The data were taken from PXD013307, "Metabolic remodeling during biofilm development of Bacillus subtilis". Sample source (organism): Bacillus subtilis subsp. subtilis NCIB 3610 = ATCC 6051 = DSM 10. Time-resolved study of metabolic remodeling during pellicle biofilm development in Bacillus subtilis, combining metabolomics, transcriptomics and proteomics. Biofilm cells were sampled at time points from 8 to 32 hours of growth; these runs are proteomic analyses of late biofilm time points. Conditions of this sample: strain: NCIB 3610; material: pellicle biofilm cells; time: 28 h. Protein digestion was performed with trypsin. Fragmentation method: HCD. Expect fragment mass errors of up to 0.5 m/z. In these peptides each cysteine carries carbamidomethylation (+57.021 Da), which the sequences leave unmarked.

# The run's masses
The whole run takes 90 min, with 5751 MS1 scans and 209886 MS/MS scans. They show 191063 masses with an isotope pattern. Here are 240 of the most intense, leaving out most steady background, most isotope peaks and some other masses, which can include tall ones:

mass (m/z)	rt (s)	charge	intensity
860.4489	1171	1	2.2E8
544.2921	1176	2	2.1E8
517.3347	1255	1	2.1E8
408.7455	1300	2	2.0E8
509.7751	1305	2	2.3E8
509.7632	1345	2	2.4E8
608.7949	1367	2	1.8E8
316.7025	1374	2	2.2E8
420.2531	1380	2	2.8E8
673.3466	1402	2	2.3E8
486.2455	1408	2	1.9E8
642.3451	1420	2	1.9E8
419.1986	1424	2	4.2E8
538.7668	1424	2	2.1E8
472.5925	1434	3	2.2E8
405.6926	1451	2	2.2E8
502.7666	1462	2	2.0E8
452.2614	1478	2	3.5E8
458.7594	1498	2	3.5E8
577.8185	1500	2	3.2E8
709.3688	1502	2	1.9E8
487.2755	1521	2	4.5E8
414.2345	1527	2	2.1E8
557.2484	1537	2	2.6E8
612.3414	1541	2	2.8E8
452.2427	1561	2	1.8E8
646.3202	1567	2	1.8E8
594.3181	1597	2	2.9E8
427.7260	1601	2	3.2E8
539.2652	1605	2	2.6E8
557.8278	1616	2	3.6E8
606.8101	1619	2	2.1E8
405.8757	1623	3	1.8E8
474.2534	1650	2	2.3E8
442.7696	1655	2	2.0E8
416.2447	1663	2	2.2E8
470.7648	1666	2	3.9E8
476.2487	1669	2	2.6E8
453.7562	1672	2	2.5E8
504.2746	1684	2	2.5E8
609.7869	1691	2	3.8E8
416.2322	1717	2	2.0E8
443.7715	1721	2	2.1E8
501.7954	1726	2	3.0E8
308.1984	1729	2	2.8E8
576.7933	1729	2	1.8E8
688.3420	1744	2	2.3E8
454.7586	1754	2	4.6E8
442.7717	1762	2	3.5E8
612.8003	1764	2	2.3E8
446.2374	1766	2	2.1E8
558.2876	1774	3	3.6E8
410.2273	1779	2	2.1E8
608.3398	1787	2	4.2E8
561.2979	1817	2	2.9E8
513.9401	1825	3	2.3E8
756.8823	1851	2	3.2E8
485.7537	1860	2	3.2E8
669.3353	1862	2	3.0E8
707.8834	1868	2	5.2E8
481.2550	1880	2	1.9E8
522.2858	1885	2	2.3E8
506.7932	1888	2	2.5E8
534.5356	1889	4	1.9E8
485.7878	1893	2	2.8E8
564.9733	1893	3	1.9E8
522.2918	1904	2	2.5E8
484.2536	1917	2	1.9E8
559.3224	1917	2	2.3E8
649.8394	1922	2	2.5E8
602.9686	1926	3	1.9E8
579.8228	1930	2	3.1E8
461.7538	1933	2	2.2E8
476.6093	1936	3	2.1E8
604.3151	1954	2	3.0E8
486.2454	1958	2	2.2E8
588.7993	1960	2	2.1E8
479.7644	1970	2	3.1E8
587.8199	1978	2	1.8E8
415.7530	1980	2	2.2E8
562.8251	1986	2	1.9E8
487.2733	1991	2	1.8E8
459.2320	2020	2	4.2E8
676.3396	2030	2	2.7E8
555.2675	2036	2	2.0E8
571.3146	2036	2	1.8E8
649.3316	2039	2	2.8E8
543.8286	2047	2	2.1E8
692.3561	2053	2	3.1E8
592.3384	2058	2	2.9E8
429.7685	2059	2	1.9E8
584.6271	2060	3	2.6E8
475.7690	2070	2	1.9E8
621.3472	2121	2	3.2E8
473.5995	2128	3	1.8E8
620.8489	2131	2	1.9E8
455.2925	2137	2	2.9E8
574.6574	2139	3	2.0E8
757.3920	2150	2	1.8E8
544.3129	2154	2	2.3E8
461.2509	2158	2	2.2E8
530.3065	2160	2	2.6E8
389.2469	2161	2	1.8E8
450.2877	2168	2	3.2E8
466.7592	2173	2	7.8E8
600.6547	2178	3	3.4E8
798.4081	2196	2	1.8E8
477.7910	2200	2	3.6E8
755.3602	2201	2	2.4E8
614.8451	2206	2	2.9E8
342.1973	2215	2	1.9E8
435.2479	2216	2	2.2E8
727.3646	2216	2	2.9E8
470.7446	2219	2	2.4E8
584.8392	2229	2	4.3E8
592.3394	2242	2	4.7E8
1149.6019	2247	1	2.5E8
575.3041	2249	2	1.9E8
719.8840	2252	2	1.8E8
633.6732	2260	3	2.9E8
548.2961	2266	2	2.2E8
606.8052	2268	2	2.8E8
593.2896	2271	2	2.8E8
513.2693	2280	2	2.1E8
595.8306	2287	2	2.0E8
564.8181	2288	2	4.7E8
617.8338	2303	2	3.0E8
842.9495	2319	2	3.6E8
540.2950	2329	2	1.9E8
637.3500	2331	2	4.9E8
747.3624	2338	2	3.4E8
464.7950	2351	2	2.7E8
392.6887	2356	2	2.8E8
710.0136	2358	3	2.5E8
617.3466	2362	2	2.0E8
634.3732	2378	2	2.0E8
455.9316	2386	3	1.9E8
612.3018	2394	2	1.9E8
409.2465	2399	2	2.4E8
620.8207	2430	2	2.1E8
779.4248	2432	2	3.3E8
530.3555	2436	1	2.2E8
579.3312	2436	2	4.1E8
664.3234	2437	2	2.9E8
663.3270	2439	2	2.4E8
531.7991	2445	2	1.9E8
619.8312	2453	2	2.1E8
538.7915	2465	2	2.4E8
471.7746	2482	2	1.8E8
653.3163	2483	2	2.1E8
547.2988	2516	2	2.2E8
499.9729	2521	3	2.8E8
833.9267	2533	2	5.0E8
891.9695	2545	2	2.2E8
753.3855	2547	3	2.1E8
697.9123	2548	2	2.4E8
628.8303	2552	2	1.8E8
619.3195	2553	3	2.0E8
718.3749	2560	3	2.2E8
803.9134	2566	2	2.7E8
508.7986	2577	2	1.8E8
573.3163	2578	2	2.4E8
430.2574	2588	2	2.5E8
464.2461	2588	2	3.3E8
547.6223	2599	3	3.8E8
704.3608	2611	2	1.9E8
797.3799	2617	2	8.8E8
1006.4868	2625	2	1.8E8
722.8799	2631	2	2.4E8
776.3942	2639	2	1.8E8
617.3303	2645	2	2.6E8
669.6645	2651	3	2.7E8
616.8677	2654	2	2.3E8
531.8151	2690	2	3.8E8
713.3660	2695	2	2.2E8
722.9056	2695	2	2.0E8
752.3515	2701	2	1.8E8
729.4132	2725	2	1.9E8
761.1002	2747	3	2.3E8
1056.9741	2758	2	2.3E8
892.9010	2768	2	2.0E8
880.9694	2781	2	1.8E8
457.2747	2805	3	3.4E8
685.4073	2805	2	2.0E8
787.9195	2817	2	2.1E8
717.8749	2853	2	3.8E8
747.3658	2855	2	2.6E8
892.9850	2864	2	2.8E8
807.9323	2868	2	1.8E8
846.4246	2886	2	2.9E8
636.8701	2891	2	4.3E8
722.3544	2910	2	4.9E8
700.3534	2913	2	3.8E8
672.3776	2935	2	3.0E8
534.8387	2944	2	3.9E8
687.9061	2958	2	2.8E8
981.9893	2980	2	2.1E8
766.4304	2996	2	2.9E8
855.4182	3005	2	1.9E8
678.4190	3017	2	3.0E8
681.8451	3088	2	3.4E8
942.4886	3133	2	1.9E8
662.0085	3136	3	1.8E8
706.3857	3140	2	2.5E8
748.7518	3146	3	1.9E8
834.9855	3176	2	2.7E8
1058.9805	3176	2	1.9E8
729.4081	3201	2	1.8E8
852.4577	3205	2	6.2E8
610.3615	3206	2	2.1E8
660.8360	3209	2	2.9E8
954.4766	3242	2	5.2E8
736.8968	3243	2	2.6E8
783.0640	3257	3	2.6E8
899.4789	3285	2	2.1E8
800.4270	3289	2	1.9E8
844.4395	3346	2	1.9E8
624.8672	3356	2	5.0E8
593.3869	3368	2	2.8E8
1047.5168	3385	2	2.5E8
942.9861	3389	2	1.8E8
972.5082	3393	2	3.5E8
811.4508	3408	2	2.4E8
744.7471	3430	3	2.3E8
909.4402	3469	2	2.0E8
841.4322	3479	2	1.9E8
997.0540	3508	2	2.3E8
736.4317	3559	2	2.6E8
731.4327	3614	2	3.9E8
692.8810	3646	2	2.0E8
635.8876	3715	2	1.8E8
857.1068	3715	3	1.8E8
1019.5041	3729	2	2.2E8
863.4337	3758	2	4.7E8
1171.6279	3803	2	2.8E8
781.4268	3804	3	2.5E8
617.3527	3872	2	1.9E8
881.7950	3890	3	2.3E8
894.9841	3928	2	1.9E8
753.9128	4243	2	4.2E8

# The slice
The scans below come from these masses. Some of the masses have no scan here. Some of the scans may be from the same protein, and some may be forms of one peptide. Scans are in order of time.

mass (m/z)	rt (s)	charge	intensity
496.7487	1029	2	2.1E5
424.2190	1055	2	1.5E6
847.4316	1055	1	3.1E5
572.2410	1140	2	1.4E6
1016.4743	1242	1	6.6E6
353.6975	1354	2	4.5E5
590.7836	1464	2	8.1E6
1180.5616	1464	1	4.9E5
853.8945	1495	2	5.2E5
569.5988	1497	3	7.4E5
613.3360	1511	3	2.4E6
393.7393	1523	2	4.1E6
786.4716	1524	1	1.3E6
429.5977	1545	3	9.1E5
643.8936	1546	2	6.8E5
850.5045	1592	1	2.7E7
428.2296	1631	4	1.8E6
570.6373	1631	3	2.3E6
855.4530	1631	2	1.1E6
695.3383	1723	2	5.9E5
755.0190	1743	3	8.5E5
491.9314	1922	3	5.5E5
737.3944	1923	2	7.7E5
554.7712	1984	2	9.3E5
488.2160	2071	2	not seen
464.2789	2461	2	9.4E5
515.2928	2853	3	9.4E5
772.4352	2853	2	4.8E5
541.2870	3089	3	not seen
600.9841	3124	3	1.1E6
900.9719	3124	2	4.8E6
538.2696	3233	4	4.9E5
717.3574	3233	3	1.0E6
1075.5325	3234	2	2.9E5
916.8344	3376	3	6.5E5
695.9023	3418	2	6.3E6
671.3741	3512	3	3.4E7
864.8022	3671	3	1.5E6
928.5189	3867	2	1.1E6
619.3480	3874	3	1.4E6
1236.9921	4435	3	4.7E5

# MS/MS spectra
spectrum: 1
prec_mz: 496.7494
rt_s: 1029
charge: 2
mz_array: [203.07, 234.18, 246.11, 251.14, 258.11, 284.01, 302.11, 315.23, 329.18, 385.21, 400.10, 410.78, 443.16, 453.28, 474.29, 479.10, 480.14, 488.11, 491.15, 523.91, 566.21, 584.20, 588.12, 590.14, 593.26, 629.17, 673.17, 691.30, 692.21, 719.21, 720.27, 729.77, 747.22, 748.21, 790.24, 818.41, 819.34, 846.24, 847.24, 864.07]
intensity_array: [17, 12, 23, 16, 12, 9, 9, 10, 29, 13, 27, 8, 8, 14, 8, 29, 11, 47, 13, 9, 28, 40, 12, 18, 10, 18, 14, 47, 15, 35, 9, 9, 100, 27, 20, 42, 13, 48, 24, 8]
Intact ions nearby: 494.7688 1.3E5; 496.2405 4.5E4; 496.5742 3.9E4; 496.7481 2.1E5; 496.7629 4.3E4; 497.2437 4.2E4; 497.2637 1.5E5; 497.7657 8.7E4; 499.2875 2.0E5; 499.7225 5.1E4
Proposed sequence: SDVTVQESK
Confidence: almost certain
From: RNA-binding protein KhpB (khpB, Q01620)
Fragment assignments: {"846.24": "b8", "488.11": "precursor-H2O++", "691.30": "y6", "847.24": "b8 isotope", "246.11": "y4++", "790.24": "y7", "590.14": "y5", "203.07": "b2", "692.21": "y6 isotope", "453.28": "y8++", "385.21": "b4-H2O", "491.15": "y4", "234.18": "y2", "284.01": "b3-H2O", "302.11": "b3"}

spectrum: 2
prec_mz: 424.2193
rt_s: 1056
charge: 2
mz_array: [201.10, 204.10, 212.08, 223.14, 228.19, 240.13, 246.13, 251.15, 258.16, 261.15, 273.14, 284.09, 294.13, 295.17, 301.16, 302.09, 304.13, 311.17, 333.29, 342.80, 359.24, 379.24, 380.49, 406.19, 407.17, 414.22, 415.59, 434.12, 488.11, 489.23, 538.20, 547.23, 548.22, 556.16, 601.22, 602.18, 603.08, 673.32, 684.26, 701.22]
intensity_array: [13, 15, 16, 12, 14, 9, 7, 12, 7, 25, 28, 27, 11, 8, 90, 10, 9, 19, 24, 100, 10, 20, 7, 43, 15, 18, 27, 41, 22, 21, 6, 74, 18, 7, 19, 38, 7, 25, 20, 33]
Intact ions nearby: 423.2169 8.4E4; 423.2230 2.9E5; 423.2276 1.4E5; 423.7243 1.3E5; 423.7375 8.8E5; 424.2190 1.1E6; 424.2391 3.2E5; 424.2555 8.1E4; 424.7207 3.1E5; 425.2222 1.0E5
Proposed sequence: YHITGEK
Confidence: almost certain
From: RNA-binding protein KhpB (khpB, Q01620)
Fragment assignments: {"342.80": "y6++", "301.16": "b2", "547.23": "y5", "434.12": "y4", "701.22": "b6", "273.14": "a2", "684.26": "y6", "414.22": "b3", "548.22": "y5 isotope"}

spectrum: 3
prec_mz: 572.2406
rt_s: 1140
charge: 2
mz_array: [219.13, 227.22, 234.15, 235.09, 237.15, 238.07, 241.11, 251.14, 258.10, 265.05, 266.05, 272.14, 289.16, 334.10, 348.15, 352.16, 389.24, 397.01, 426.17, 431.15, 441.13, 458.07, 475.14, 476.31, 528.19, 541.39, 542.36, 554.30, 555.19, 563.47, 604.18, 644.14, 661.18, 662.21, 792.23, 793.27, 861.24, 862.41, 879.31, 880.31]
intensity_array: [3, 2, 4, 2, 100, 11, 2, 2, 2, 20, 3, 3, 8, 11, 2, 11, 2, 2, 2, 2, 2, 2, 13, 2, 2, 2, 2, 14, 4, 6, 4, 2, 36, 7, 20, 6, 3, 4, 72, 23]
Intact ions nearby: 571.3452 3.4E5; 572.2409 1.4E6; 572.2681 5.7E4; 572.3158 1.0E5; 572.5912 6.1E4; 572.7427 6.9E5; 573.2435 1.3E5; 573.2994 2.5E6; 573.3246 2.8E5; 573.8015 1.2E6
Proposed sequence: TYSMGEGENR
Confidence: almost certain
From: RNA-binding protein KhpB (khpB, Q01620)
Fragment assignments: {"237.15": "a2", "879.31": "y8", "661.18": "y6", "880.31": "y8 isotope", "265.05": "b2", "792.23": "y7", "475.14": "y4", "334.10": "b3-H2O", "352.16": "b3", "289.16": "y2", "662.21": "y6 isotope", "793.27": "y7 isotope", "604.18": "y5", "862.41": "y8-NH3", "861.24": "y8-H2O", "272.14": "y2-NH3", "476.31": "y4 isotope"}

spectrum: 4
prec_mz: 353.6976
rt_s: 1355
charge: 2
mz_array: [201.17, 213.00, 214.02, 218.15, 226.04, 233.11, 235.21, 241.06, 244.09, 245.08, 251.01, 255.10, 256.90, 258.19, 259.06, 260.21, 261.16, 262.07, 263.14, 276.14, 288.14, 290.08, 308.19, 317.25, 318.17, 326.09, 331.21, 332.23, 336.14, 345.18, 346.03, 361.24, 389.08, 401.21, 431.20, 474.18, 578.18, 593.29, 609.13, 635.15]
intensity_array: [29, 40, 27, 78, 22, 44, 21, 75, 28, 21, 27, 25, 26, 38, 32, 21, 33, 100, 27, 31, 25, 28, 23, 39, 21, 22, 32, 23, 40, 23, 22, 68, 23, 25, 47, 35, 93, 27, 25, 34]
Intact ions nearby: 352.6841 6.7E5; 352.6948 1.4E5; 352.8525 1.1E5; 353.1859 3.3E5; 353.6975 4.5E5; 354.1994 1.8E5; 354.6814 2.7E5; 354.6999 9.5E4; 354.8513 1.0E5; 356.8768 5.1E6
Proposed sequence: GAFNVAK
Confidence: highly likely
From: Glycine betaine transporter OpuD (opuD, P54417)
Fragment assignments: {"218.15": "y2", "431.20": "y4", "317.25": "y3", "276.14": "b3", "201.17": "y2-NH3"}

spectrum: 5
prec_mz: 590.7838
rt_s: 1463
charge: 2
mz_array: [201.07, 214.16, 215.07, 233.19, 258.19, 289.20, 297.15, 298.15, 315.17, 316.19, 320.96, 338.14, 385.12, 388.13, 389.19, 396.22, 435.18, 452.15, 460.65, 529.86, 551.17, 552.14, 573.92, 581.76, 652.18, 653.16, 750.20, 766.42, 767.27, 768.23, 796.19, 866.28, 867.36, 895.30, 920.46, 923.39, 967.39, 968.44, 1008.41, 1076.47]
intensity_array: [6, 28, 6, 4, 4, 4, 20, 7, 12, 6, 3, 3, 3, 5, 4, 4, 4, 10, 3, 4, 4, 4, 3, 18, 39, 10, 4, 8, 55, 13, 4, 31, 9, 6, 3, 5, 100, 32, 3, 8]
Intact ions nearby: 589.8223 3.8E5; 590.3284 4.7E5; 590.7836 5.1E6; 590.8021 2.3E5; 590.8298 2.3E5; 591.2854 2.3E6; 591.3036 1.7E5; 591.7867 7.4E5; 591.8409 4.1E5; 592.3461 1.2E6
Proposed sequence: NVTVDAENYR
Confidence: almost certain
From: RNA-binding protein KhpB (khpB, Q01620)
Fragment assignments: {"967.39": "y8", "767.27": "y6", "652.18": "y5", "968.44": "y8 isotope", "866.28": "y7", "214.16": "b2", "297.15": "b3-H2O", "581.76": "precursor-H2O++", "768.23": "y6 isotope", "315.17": "b3", "452.15": "y3", "653.16": "y5 isotope", "867.36": "y7 isotope", "750.20": "y6-NH3", "396.22": "b4-H2O", "435.18": "y3-NH3", "338.14": "y2", "320.96": "y2-NH3"}

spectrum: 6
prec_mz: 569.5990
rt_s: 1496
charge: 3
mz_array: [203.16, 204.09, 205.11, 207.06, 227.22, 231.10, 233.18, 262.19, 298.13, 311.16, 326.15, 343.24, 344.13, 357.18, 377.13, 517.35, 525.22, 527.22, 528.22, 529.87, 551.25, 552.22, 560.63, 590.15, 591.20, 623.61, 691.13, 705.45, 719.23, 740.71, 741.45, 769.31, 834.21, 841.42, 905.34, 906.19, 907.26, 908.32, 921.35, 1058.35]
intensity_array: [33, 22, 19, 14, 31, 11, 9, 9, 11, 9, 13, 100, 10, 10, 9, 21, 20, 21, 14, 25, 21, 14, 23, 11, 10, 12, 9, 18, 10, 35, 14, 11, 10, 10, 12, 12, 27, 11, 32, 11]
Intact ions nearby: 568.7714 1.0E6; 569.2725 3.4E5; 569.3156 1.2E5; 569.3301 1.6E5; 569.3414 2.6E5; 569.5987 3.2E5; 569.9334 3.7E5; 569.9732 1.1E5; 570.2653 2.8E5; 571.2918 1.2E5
Proposed sequence: LLAYSTHSDCTDPAR
Confidence: almost certain
From: DNA-binding transcriptional activator AdeR (adeR, P71073)
Fragment assignments: {"343.24": "y3", "740.71": "y13++", "921.35": "y8", "227.22": "b2", "529.87": "y9++", "705.45": "y12++", "326.15": "y3-NH3", "623.61": "y11++", "1058.35": "y9", "298.13": "b3", "834.21": "y7", "719.23": "y6"}

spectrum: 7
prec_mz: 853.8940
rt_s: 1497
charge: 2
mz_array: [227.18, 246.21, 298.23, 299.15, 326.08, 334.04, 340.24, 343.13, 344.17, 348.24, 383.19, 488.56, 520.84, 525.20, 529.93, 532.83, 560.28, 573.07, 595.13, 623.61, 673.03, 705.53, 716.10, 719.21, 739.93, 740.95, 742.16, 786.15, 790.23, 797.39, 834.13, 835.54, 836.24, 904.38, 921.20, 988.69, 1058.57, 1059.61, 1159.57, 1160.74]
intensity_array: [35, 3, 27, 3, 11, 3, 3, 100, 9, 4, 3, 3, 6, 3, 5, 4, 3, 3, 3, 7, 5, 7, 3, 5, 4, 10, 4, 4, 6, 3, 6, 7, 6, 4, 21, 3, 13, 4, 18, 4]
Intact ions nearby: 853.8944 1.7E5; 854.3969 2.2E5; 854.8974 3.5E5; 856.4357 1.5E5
Same neutral mass as scan 6, in a different charge state and at about the same time. Recurring here: scan 6's b2, b3, y3, y6, y7, y8, y9 and y13++.
Proposed sequence: LLAYSTHSDCTDPAR
Confidence: almost certain
From: DNA-binding transcriptional activator AdeR (adeR, P71073)
Fragment assignments: {"343.13": "y3", "227.18": "b2", "298.23": "b3", "921.20": "y8", "1159.57": "y10", "1058.57": "y9", "326.08": "y3-NH3", "740.95": "y13++", "834.13": "y7", "719.21": "y6", "904.38": "y8-NH3", "1160.74": "y10 isotope", "786.15": "b7", "1059.61": "y9 isotope", "797.39": "y14++", "246.21": "y2"}

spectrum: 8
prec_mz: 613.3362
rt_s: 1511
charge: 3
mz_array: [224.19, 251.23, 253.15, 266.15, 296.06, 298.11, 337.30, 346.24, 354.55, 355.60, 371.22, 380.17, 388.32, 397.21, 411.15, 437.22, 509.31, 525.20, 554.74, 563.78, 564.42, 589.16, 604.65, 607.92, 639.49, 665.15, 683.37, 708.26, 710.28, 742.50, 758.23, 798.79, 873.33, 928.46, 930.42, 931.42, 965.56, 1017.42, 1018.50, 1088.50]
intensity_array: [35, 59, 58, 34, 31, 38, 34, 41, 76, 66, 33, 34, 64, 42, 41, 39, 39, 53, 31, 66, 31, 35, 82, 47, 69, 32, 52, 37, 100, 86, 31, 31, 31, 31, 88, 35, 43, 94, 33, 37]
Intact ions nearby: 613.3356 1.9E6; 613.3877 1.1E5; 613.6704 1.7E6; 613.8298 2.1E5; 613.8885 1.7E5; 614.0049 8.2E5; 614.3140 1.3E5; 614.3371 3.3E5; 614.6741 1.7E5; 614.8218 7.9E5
Proposed sequence: KIIHDTLSGYANHQIK
Confidence: almost certain
From: RNA-binding protein KhpB (khpB, Q01620)
Fragment assignments: {"710.28": "y6", "1017.42": "y9", "930.42": "y8", "742.50": "y13++", "639.49": "y5", "388.32": "y3", "525.20": "y4", "965.56": "b9", "411.15": "b7++ or y11+++", "509.31": "y9++", "708.26": "b6", "931.42": "y8 isotope", "1018.50": "y9 isotope", "873.33": "y7", "798.79": "y14++"}

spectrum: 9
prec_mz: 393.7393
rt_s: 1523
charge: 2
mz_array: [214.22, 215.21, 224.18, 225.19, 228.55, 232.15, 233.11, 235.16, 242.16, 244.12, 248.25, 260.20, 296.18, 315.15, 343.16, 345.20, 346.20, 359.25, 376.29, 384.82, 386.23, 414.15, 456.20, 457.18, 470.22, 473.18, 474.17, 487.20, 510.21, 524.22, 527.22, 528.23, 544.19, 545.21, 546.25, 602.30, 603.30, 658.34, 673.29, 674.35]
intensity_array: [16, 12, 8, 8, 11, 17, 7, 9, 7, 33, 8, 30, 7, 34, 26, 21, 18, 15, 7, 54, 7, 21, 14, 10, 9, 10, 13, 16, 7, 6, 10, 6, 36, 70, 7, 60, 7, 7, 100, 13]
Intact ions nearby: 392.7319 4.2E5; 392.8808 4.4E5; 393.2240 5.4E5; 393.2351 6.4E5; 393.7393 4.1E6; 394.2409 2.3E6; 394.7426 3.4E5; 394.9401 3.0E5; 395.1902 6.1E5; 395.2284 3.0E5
Proposed sequence: LADQVLK
Confidence: highly likely
From: RNA-binding protein KhpB (khpB, Q01620)
Fragment assignments: {"673.29": "y6", "602.30": "y5", "384.82": "precursor-H2O++", "244.12": "y4++", "260.20": "y2", "487.20": "y4", "359.25": "y3", "674.35": "y6 isotope", "527.22": "b5", "470.22": "y4-NH3", "242.16": "y2-H2O", "603.30": "y5 isotope", "510.21": "b5-NH3"}

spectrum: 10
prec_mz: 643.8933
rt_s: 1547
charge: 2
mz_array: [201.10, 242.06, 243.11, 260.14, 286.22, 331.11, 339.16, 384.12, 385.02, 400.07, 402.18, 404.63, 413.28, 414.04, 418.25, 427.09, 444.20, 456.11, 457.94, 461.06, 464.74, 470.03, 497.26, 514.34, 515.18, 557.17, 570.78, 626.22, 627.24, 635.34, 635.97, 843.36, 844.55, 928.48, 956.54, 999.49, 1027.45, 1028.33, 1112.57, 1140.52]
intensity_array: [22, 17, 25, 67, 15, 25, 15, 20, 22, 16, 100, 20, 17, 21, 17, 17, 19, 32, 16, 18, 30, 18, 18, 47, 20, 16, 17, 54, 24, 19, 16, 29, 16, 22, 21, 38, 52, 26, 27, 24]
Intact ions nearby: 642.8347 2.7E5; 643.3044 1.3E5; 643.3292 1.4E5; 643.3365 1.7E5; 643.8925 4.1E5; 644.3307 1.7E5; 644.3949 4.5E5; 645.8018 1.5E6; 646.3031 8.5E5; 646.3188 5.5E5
Proposed sequence: RKETLSQLAIK
Confidence: almost certain
From: RNA-binding protein KhpB (khpB, Q01620)
Fragment assignments: {"260.14": "y2", "1027.45": "b9", "514.34": "b9++", "999.49": "a9", "843.36": "b7", "1112.57": "y10-H2O or a10", "1028.33": "b9 isotope", "331.11": "y3", "243.11": "y2-NH3", "1140.52": "b10", "928.48": "a8", "414.04": "b3", "956.54": "b8", "515.18": "b4", "444.20": "y4", "497.26": "b4-H2O", "242.06": "y2-H2O", "427.09": "y4-NH3", "570.78": "b10++", "844.55": "b7 isotope"}

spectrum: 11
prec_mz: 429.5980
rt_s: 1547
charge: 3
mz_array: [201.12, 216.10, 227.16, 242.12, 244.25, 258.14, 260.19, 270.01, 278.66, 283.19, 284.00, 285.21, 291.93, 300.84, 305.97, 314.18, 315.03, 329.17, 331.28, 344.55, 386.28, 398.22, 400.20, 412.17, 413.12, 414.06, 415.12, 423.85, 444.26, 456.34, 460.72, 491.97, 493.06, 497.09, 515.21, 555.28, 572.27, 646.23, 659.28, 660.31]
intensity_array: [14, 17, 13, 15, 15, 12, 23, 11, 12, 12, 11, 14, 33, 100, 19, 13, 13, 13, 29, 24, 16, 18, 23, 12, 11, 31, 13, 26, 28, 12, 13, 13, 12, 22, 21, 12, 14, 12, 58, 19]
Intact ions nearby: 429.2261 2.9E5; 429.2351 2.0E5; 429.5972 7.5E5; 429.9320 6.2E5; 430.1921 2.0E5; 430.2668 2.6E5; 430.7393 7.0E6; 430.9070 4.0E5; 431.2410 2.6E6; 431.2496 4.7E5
Same neutral mass as scan 10, at another charge and at about the same time. The peaks in common include that scan's b3, b4, y2, y3 and y4.
Proposed sequence: RKETLSQLAIK
Confidence: almost certain
From: RNA-binding protein KhpB (khpB, Q01620)
Fragment assignments: {"659.28": "y6", "414.06": "b3", "331.28": "y3", "444.26": "y4", "423.85": "precursor-H2O+++", "260.19": "y2", "515.21": "b4", "660.31": "y6 isotope", "242.12": "y2-H2O", "572.27": "y5", "285.21": "b2", "258.14": "b4++"}

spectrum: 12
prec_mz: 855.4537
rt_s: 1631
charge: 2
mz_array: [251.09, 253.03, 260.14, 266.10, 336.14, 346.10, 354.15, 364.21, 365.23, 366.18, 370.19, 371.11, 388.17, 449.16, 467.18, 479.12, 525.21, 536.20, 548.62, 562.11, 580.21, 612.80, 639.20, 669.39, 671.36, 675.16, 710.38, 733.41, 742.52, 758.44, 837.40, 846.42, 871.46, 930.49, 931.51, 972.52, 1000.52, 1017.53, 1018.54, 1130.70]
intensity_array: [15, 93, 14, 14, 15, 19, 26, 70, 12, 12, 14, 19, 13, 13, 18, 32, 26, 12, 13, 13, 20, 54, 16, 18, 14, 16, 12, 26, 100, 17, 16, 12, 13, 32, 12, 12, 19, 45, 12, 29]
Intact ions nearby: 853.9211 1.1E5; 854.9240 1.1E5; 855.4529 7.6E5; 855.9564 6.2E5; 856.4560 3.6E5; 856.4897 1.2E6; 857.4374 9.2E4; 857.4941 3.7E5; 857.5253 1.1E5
Compared with scan 8, the neutral mass is about 128.09 Da lighter. Recurring here: scan 8's y3, y4, y5, y6, y8, y9 and y13++. Shifted by that mass: that scan's b6 to 580.21 (b5 here), b9 to 837.40 (b8 here).
Proposed sequence: IIHDTLSGYANHQIK
Confidence: almost certain
From: RNA-binding protein KhpB (khpB, Q01620)
Fragment assignments: {"742.52": "y13++", "364.21": "b3", "1017.53": "y9", "479.12": "b4", "930.49": "y8", "1130.70": "y10", "525.21": "y4", "580.21": "b5", "371.11": "y3-NH3", "1000.52": "b9", "346.10": "b3-H2O", "639.20": "y5", "837.40": "b8", "675.16": "b6-H2O", "336.14": "a3", "260.14": "y2", "370.19": "y3-H2O", "388.17": "y3", "562.11": "b5-H2O", "972.52": "a9", "710.38": "y6", "931.51": "y8 isotope", "365.23": "b3 isotope", "1018.54": "y9 isotope", "846.42": "precursor-H2O++"}

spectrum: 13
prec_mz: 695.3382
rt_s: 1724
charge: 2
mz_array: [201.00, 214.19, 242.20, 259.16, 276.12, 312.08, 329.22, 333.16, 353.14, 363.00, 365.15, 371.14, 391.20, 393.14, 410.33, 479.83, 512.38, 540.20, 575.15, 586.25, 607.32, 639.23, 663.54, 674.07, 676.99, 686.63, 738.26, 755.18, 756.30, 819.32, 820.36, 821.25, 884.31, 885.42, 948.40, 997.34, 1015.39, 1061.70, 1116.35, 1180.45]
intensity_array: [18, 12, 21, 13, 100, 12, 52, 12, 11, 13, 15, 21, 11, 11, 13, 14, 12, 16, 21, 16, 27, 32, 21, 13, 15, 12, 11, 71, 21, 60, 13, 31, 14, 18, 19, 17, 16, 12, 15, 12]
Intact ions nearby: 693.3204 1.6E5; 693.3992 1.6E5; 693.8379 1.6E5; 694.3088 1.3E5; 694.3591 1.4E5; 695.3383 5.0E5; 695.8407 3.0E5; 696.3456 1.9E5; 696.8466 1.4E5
Proposed sequence: SIQLEPM(ox)PSSER
Confidence: almost certain
From: RNA-binding protein KhpB (khpB, Q01620)
Fragment assignments: {"819.32": "y7", "329.22": "b3", "575.15": "y5", "948.40": "y8", "201.00": "b2", "410.33": "y7++", "820.36": "y7 isotope", "686.63": "precursor-H2O++", "1061.70": "y9", "312.08": "b3-NH3", "391.20": "y3"}

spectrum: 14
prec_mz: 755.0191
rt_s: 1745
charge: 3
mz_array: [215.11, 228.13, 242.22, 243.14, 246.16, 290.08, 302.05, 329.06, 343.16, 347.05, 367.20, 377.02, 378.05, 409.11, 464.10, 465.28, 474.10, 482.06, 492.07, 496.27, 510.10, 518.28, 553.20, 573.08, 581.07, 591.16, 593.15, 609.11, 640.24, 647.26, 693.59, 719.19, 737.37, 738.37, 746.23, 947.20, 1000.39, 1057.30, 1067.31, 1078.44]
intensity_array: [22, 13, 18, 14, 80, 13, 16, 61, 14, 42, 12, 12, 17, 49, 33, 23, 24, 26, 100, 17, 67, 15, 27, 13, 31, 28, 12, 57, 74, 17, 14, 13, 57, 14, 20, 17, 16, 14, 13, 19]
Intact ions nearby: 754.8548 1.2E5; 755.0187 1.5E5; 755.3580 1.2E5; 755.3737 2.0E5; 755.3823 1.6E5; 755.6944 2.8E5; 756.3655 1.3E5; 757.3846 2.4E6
Proposed sequence: LEQYDRDHQSNMVETLER
Confidence: highly likely
From: DNA-binding transcriptional activator AdeR (adeR, P71073)
Fragment assignments: {"215.11": "a2", "746.23": "y6", "1078.44": "y9", "647.26": "y5", "947.20": "y15++", "496.27": "y8++", "518.28": "y4", "343.16": "a3", "1057.30": "b8", "693.59": "b11++", "593.15": "b9++"}

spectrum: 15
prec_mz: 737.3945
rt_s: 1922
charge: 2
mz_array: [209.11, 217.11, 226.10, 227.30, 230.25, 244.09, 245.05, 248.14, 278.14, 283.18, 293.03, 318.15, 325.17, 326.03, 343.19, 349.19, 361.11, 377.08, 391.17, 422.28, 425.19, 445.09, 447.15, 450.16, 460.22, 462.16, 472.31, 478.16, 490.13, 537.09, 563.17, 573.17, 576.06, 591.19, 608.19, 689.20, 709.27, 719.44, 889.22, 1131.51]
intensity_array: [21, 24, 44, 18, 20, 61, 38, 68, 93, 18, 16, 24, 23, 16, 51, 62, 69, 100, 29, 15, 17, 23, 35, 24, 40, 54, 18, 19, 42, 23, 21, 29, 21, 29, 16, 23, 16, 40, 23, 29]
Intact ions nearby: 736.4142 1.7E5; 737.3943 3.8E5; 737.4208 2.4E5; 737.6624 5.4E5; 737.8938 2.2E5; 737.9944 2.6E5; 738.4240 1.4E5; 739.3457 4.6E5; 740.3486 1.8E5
Proposed sequence: DKVEITVIEEGNK
Confidence: almost certain
From: RNA-binding protein KhpB (khpB, Q01620)
Fragment assignments: {"244.09": "b2", "343.19": "b3", "226.10": "b2-H2O", "447.15": "y4", "1131.51": "y10", "318.15": "y3", "325.17": "b3-H2O", "689.20": "y6", "472.31": "b4"}

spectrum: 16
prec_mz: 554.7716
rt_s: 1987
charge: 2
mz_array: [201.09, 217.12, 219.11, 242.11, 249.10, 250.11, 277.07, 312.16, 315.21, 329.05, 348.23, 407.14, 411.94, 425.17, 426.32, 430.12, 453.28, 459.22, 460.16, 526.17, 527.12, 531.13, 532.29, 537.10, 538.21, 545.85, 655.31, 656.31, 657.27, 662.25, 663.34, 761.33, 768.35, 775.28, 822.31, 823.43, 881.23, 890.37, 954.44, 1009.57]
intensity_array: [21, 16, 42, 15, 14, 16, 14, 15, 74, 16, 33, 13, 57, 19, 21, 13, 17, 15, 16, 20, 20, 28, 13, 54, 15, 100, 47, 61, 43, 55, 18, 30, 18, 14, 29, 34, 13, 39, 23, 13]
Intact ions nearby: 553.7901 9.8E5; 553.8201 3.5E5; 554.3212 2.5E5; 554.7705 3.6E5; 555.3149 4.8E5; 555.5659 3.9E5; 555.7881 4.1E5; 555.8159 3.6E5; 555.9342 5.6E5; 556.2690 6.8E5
Proposed sequence: AFEVMTDPAK
Confidence: almost certain
From: 3D-(3,5/4)-trihydroxycyclohexane-1,2-dione hydrolase (iolD, P42415)
Fragment assignments: {"545.85": "precursor-H2O++", "315.21": "y3", "662.25": "y6", "219.11": "b2", "890.37": "y8", "348.23": "b3", "761.33": "y7", "531.13": "y5", "201.09": "b2-H2O or y2-NH3", "663.34": "y6 isotope", "430.12": "y4", "532.29": "y5 isotope"}

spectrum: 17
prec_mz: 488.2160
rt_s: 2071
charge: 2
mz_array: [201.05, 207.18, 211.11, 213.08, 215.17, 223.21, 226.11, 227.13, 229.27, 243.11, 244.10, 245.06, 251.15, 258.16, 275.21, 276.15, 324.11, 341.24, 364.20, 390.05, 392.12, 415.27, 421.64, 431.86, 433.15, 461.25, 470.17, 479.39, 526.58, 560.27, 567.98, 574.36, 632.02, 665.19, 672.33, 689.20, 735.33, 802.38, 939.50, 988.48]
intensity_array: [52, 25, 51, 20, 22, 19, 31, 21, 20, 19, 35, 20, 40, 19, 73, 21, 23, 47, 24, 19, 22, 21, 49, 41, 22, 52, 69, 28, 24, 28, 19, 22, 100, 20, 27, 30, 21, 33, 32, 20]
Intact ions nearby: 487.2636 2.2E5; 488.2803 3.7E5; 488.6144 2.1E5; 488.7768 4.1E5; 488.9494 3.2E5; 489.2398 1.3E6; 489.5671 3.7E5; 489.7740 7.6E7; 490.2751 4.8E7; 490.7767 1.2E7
Proposed sequence: unidentified

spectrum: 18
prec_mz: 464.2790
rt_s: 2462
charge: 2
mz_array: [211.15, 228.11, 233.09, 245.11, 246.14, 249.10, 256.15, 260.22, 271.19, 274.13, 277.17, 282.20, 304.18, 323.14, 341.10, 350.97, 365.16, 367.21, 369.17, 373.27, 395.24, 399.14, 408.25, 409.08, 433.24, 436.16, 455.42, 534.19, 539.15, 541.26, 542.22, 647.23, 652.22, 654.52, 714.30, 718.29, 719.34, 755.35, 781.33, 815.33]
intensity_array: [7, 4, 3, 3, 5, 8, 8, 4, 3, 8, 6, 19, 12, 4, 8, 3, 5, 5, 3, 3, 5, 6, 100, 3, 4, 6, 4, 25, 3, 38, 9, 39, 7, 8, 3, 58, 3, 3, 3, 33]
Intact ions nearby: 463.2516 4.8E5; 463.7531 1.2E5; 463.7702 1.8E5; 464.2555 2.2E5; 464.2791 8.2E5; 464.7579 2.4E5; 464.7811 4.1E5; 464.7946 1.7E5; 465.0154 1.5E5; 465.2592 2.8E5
Proposed sequence: DGTIPALLK
Confidence: highly likely
From: DNA-binding transcriptional activator AdeR (adeR, P71073)
Fragment assignments: {"541.26": "y5", "542.22": "y5 isotope", "654.52": "y6", "274.13": "b3", "256.15": "b3-H2O", "246.14": "a3", "260.22": "y2", "369.17": "b4-H2O", "373.27": "y3", "781.33": "b8"}

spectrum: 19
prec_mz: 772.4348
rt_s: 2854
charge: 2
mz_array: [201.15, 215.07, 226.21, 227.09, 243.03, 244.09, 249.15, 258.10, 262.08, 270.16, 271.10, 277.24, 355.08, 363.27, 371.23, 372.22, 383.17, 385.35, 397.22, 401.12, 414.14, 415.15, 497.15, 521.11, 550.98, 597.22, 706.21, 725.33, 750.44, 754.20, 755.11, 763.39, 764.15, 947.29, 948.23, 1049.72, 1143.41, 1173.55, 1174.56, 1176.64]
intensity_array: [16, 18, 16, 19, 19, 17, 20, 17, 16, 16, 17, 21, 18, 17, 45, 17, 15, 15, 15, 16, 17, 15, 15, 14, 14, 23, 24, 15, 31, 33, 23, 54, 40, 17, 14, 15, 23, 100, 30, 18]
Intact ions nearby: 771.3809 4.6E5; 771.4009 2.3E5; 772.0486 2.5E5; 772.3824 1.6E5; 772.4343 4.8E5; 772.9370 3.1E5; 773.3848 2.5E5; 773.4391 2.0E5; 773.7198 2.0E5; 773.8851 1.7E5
Proposed sequence: ITRPEQLMSSLLR
Confidence: almost certain
From: 3D-(3,5/4)-trihydroxycyclohexane-1,2-dione hydrolase (iolD, P42415)
Fragment assignments: {"1173.55": "y10", "763.39": "precursor-H2O++", "371.23": "b3", "1174.56": "y10 isotope", "706.21": "y6", "1143.41": "b10", "597.22": "b5", "215.07": "b2", "947.29": "y8", "363.27": "b6++", "271.10": "y2-NH3", "401.12": "y3", "270.16": "y2-H2O", "383.17": "y3-H2O", "725.33": "b6"}

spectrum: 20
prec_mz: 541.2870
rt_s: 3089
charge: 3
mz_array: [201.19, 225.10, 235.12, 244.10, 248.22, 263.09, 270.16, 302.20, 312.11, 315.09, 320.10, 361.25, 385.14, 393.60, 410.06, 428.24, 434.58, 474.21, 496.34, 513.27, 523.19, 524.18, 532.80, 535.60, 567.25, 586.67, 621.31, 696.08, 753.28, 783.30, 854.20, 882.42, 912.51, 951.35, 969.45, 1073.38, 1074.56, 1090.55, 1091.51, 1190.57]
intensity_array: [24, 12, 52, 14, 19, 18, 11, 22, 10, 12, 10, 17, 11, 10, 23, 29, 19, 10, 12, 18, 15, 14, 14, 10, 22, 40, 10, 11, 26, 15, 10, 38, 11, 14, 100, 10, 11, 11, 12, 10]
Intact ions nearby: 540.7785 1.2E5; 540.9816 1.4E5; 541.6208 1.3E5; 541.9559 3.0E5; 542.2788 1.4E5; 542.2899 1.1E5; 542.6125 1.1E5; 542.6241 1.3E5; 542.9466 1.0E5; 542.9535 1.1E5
Proposed sequence: no reliable match

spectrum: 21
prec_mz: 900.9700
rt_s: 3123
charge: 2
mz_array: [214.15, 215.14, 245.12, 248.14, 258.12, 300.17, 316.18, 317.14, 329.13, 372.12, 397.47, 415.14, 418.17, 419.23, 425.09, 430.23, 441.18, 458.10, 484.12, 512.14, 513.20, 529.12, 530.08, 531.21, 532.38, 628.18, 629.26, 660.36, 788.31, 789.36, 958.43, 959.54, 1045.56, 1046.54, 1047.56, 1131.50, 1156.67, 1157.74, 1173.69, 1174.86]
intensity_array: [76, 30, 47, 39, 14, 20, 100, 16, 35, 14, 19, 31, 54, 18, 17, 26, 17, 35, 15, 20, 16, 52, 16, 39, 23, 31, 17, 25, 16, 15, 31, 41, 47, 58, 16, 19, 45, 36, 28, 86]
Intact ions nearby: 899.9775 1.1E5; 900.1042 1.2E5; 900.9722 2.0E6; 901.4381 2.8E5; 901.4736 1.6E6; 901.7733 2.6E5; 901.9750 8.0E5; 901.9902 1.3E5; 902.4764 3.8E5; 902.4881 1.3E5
Proposed sequence: NVDEAVQSGLQELGLTK
Confidence: almost certain
From: RNA-binding protein KhpB (khpB, Q01620)
Fragment assignments: {"214.15": "b2", "418.17": "y4", "529.12": "b5", "1045.56": "y10", "248.14": "y2", "531.21": "y5", "329.13": "b3", "458.10": "b4", "958.43": "y9", "628.18": "b6", "1173.69": "y11", "430.23": "a4", "660.36": "y6", "512.14": "b5-NH3", "419.23": "y4 isotope", "441.18": "b4-NH3", "629.26": "b6 isotope", "530.08": "b5 isotope", "788.31": "y7"}

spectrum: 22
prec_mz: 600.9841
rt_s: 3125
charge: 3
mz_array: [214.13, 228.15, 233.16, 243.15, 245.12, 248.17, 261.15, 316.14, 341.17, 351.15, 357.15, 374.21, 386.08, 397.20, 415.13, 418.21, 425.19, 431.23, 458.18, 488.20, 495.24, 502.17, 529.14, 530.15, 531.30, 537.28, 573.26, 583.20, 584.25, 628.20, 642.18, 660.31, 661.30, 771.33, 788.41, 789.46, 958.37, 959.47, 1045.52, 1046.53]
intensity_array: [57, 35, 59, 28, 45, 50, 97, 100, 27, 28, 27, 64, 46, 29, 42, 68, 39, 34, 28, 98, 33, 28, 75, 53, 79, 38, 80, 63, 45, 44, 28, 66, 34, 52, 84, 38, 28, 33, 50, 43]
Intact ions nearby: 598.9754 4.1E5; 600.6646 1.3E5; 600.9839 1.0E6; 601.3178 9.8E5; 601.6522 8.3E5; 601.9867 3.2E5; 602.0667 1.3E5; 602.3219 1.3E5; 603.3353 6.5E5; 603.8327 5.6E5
The same neutral mass as scan 21, in a different charge state and at about the same time. Shared peaks include that scan's b6, y2, y4, y5, y6, y7, y9 and y10.
Proposed sequence: NVDEAVQSGLQELGLTK
Confidence: almost certain
From: RNA-binding protein KhpB (khpB, Q01620)
Fragment assignments: {"788.41": "y7", "531.30": "y5", "529.14": "b5", "418.21": "y4", "660.31": "y6", "214.13": "b2", "248.17": "y2", "1045.52": "y10", "628.20": "b6", "789.46": "y7 isotope", "661.30": "y6 isotope", "958.37": "y9", "458.18": "b4"}

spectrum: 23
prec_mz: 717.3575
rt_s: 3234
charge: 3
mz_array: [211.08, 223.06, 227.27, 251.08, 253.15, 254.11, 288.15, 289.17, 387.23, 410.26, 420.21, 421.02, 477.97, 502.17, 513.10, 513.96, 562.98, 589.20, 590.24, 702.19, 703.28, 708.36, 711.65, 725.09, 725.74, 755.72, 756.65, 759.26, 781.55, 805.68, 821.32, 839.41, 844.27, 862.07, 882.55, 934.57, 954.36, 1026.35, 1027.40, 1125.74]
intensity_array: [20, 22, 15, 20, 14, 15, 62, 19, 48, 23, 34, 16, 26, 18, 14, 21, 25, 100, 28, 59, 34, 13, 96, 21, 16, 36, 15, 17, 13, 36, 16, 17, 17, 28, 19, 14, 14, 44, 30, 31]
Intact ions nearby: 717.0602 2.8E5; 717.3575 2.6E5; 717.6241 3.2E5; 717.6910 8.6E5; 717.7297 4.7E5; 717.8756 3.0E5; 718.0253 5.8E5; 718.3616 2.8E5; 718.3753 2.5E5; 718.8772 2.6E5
Proposed sequence: YSFDRLEDVADHISDVLR
Confidence: almost certain
From: DNA-binding transcriptional activator AdeR (adeR, P71073)
Fragment assignments: {"589.20": "y5", "711.65": "precursor-H2O+++", "288.15": "y2", "702.19": "y6", "387.23": "y3", "1026.35": "b8", "420.21": "y7++", "703.28": "y6 isotope", "1027.40": "b8 isotope", "590.24": "y5 isotope", "562.98": "y10++", "223.06": "a2", "725.09": "b12++", "251.08": "b2", "882.55": "b15++", "502.17": "y4", "839.41": "y7", "821.32": "y7-H2O", "513.10": "b4 or y9++", "954.36": "y8", "781.55": "b13++"}

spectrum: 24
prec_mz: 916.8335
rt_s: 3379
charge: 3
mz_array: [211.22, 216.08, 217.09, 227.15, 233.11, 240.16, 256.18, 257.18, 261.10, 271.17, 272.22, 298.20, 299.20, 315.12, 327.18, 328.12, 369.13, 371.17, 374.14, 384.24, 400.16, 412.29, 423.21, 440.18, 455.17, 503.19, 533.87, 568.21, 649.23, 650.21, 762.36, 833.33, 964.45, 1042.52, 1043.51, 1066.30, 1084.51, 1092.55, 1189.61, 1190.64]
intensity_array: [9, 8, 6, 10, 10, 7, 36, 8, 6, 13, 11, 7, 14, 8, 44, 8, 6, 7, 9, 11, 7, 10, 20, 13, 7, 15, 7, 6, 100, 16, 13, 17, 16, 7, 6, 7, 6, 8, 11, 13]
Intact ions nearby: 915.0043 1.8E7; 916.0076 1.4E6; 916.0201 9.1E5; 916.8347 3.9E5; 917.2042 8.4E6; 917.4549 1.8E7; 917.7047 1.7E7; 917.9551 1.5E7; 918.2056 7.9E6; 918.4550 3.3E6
Proposed sequence: RGQTLNALETLTQLALNRYPGQYK
Confidence: about even
From: RNA-binding protein KhpB (khpB, Q01620), if the peptide is right
Fragment assignments: {"833.33": "y14++", "371.17": "b7++", "1084.51": "b10"}

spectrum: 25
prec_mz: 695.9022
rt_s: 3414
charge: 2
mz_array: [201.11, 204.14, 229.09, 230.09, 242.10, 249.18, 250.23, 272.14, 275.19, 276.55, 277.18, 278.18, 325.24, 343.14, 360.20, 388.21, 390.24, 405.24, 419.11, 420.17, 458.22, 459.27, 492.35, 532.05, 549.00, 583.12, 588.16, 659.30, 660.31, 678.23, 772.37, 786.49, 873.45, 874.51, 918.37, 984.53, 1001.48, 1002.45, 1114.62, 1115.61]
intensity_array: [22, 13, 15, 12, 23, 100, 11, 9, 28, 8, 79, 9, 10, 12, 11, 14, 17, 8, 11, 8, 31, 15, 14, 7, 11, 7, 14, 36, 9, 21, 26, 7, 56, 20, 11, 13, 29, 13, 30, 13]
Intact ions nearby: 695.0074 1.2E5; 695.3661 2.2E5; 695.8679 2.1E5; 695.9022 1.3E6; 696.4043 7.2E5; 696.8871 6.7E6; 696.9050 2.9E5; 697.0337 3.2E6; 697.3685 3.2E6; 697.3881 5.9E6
Proposed sequence: LYLQTIAEAIAGK
Confidence: almost certain
From: RNA-binding protein KhpB (khpB, Q01620)
Fragment assignments: {"249.18": "a2", "277.18": "b2", "873.45": "y9", "659.30": "y7", "1114.62": "y11", "1001.48": "y10", "275.19": "y3", "772.37": "y8", "874.51": "y9 isotope", "390.24": "b3", "459.27": "y5", "492.35": "y10-H2O++", "388.21": "y4", "588.16": "y6", "1115.61": "y11 isotope", "984.53": "y10-NH3", "1002.45": "y10 isotope", "204.14": "y2", "660.31": "y7 isotope", "786.49": "b7-NH3"}

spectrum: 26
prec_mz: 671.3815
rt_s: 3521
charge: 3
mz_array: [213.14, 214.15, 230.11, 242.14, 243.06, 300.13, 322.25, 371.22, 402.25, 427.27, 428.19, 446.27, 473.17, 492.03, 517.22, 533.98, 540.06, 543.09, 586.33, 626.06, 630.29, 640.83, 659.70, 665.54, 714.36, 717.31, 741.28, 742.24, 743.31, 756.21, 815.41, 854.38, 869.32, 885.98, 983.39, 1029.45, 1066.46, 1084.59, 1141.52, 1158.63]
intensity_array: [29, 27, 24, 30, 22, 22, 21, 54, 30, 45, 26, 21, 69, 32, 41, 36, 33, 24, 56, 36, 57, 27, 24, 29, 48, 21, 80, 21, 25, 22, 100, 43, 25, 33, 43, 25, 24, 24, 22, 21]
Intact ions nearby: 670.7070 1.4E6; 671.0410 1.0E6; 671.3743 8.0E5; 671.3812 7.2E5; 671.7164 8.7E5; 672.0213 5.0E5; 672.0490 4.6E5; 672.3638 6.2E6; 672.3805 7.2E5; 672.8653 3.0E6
Proposed sequence: RGQTLNALETLTQLALNR
Confidence: almost certain
From: RNA-binding protein KhpB (khpB, Q01620)
Fragment assignments: {"815.41": "y7", "741.28": "b7", "473.17": "y4", "586.33": "y5", "371.22": "b7++", "714.36": "y6", "854.38": "b8", "983.39": "b9", "492.03": "b9++", "402.25": "y3", "665.54": "precursor-H2O+++", "640.83": "b12-H2O++", "1029.45": "y9", "1084.59": "b10", "1066.46": "b10-H2O", "543.09": "b10++", "1141.52": "y10-NH3", "742.24": "b7 isotope", "1158.63": "y10"}

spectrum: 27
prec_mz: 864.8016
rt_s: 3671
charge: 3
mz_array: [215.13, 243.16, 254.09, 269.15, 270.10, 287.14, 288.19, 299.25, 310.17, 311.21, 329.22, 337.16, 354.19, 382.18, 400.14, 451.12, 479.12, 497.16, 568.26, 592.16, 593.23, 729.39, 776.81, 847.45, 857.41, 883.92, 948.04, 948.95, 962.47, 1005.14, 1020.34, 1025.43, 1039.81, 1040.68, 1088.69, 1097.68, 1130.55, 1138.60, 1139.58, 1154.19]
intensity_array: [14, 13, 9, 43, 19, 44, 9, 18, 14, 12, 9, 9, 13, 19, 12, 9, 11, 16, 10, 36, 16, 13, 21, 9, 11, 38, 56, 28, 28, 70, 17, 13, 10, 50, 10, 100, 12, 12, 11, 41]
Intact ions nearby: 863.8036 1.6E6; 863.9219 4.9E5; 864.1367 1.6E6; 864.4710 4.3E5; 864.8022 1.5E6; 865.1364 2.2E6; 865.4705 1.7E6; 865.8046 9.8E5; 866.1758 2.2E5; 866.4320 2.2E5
Proposed sequence: GQTLNALETLTQLALNRYPGQYK
Confidence: highly likely
From: RNA-binding protein KhpB (khpB, Q01620)
Fragment assignments: {"948.04": "y16++", "287.14": "b3", "269.15": "b3-H2O", "883.92": "y15++", "592.16": "y5", "776.81": "y13++", "382.18": "b4-H2O", "593.23": "y5 isotope", "497.16": "b5-NH3", "310.17": "y2", "1025.43": "y8", "400.14": "b4", "1138.60": "y9", "1039.81": "y18++", "568.26": "b6-NH3"}

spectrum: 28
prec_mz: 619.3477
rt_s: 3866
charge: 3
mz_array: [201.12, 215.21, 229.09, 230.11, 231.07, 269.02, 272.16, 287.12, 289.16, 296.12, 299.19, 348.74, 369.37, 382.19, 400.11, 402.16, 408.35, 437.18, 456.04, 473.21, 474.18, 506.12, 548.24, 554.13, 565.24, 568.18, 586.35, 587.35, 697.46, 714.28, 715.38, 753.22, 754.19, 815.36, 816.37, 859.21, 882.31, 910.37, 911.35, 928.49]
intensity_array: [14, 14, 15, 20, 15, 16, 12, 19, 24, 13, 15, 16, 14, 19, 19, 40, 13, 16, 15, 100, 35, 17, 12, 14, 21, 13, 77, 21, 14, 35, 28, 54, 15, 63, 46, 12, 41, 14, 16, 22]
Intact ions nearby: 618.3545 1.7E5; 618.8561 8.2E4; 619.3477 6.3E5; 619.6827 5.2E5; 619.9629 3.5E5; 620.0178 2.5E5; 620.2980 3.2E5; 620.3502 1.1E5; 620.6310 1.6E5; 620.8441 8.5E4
Compared with scan 26, this peptide measures about 156.10 Da lighter. Recurring here: scan 26's y3, y4, y5, y6 and y7.
Proposed sequence: GQTLNALETLTQLALNR
Confidence: almost certain
From: RNA-binding protein KhpB (khpB, Q01620)
Fragment assignments: {"473.21": "y4", "586.35": "y5", "815.36": "y7", "402.16": "y3", "714.28": "y6", "474.18": "y4 isotope", "289.16": "y2", "928.49": "y8 or b9", "587.35": "y5 isotope", "287.12": "b3", "382.19": "b4-H2O", "400.11": "b4", "269.02": "b3-H2O", "910.37": "b9-H2O", "408.35": "y7++", "568.18": "b6-NH3"}

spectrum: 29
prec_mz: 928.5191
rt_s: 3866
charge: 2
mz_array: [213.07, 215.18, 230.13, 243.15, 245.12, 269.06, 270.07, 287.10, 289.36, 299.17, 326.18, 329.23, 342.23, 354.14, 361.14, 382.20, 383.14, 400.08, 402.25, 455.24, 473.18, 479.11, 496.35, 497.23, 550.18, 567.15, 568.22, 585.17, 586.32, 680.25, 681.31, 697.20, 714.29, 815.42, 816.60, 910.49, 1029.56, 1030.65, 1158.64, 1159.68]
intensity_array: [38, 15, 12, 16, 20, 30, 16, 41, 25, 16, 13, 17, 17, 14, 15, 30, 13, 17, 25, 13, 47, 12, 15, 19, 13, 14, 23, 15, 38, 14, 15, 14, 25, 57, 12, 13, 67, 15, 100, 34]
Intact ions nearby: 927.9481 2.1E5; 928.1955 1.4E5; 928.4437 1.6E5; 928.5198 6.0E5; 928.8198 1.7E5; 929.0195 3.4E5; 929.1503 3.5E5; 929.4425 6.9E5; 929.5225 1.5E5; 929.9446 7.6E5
Same neutral mass as scan 28, in a different charge state and at about the same time. Shared peaks include that scan's b3, b4, y3, y4, y5, y6 and y7.
Proposed sequence: GQTLNALETLTQLALNR
Confidence: almost certain
From: RNA-binding protein KhpB (khpB, Q01620)
Fragment assignments: {"1158.64": "y10", "1029.56": "y9", "815.42": "y7", "473.18": "y4", "287.10": "b3", "586.32": "y5", "1159.68": "y10 isotope", "269.06": "b3-H2O", "382.20": "b4-H2O", "402.25": "y3", "714.29": "y6", "568.22": "b6-NH3", "497.23": "b5-NH3", "400.08": "b4", "585.17": "b6", "496.35": "b5-H2O", "1030.65": "y9 isotope", "681.31": "b7-NH3", "567.15": "b6-H2O", "680.25": "b7-H2O", "910.49": "y8-H2O or b9-H2O", "455.24": "y4-H2O", "816.60": "y7 isotope"}

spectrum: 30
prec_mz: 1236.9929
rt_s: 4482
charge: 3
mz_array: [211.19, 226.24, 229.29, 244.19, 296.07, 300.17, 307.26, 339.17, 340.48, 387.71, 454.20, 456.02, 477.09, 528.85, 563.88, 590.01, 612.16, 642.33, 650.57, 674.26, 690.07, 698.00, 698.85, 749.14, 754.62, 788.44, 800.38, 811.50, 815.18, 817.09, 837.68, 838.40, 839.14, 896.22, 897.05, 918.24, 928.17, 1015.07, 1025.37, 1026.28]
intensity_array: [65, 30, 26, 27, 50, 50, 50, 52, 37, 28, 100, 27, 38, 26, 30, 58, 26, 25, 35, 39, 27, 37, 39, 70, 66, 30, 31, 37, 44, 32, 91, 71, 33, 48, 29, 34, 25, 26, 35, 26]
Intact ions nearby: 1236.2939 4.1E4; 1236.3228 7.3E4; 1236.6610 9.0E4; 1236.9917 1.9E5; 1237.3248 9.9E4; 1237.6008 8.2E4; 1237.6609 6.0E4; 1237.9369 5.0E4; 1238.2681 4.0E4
Proposed sequence: MMSMQKPHQALAVTGAICTTRALSVEGAIPARIAK
Confidence: about even
From: Putative isomerase YraM (yraM, O07931), if the peptide is right
Fragment assignments: {"896.22": "y9", "1025.37": "y10", "839.14": "y8", "897.05": "y9 isotope", "244.19": "y4++", "1026.28": "y10 isotope", "642.33": "b11++"}

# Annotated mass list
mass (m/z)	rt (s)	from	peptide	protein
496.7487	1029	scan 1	SDVTVQESK	khpB
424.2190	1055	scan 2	YHITGEK	khpB
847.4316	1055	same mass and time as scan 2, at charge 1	YHITGEK	khpB
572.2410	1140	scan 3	TYSMGEGENR	khpB
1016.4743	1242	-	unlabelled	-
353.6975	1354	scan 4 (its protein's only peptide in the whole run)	GAFNVAK	opuD (rests on one peptide)
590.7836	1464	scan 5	NVTVDAENYR	khpB
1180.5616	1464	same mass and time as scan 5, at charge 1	NVTVDAENYR	khpB
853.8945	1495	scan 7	LLAYSTHSDCTDPAR	adeR
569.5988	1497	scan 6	LLAYSTHSDCTDPAR	adeR
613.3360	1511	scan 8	KIIHDTLSGYANHQIK	khpB
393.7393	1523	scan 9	LADQVLK	khpB
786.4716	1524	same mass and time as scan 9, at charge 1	LADQVLK	khpB
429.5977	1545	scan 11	RKETLSQLAIK	khpB
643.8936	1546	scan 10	RKETLSQLAIK	khpB
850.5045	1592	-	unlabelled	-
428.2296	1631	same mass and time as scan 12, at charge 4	IIHDTLSGYANHQIK	khpB
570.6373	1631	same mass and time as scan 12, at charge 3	IIHDTLSGYANHQIK	khpB
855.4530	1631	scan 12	IIHDTLSGYANHQIK	khpB
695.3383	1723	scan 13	SIQLEPM(ox)PSSER	khpB
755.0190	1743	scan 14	LEQYDRDHQSNMVETLER	adeR
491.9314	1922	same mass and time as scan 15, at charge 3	DKVEITVIEEGNK	khpB
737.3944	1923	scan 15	DKVEITVIEEGNK	khpB
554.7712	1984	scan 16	AFEVMTDPAK	iolD
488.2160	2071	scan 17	unlabelled	-
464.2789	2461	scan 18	DGTIPALLK	adeR
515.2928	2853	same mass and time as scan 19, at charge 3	ITRPEQLMSSLLR	iolD
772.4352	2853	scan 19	ITRPEQLMSSLLR	iolD
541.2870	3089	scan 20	unlabelled	-
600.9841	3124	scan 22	NVDEAVQSGLQELGLTK	khpB
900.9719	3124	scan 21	NVDEAVQSGLQELGLTK	khpB
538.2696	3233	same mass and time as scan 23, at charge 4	YSFDRLEDVADHISDVLR	adeR
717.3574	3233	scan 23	YSFDRLEDVADHISDVLR	adeR
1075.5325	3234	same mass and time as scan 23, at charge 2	YSFDRLEDVADHISDVLR	adeR
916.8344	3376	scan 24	RGQTLNALETLTQLALNRYPGQYK (uncertain)	khpB, if the peptide is right
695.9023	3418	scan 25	LYLQTIAEAIAGK	khpB
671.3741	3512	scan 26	RGQTLNALETLTQLALNR	khpB
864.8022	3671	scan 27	GQTLNALETLTQLALNRYPGQYK	khpB
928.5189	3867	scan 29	GQTLNALETLTQLALNR	khpB
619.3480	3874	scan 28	GQTLNALETLTQLALNR	khpB
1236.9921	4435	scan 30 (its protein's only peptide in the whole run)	MMSMQKPHQALAVTGAICTTRALSVEGAIPARIAK (uncertain)	yraM, if the peptide is right (rests on one peptide)

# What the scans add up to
- Scans 1, 2, 3, 5, 8, 9, 10, 11, 12, 13, 15, 21, 22, 25, 26, 27, 28 and 29: 15 peptides of RNA-binding protein KhpB (khpB, Q01620). These scans cover residues 10-39, 66-87, 92-98, 106-139, 142-159 and 163-200 of its 208 residues. Scan 24 may belong here too.
- Scans 6, 7, 14, 18 and 23: 4 peptides of DNA-binding transcriptional activator AdeR (adeR, P71073). These scans cover residues 23-40, 52-66, 86-94 and 348-365 of its 422 residues.
- Scans 16 and 19: 2 peptides of 3D-(3,5/4)-trihydroxycyclohexane-1,2-dione hydrolase (iolD, P42415). These scans cover residues 157-179 of its 637 residues.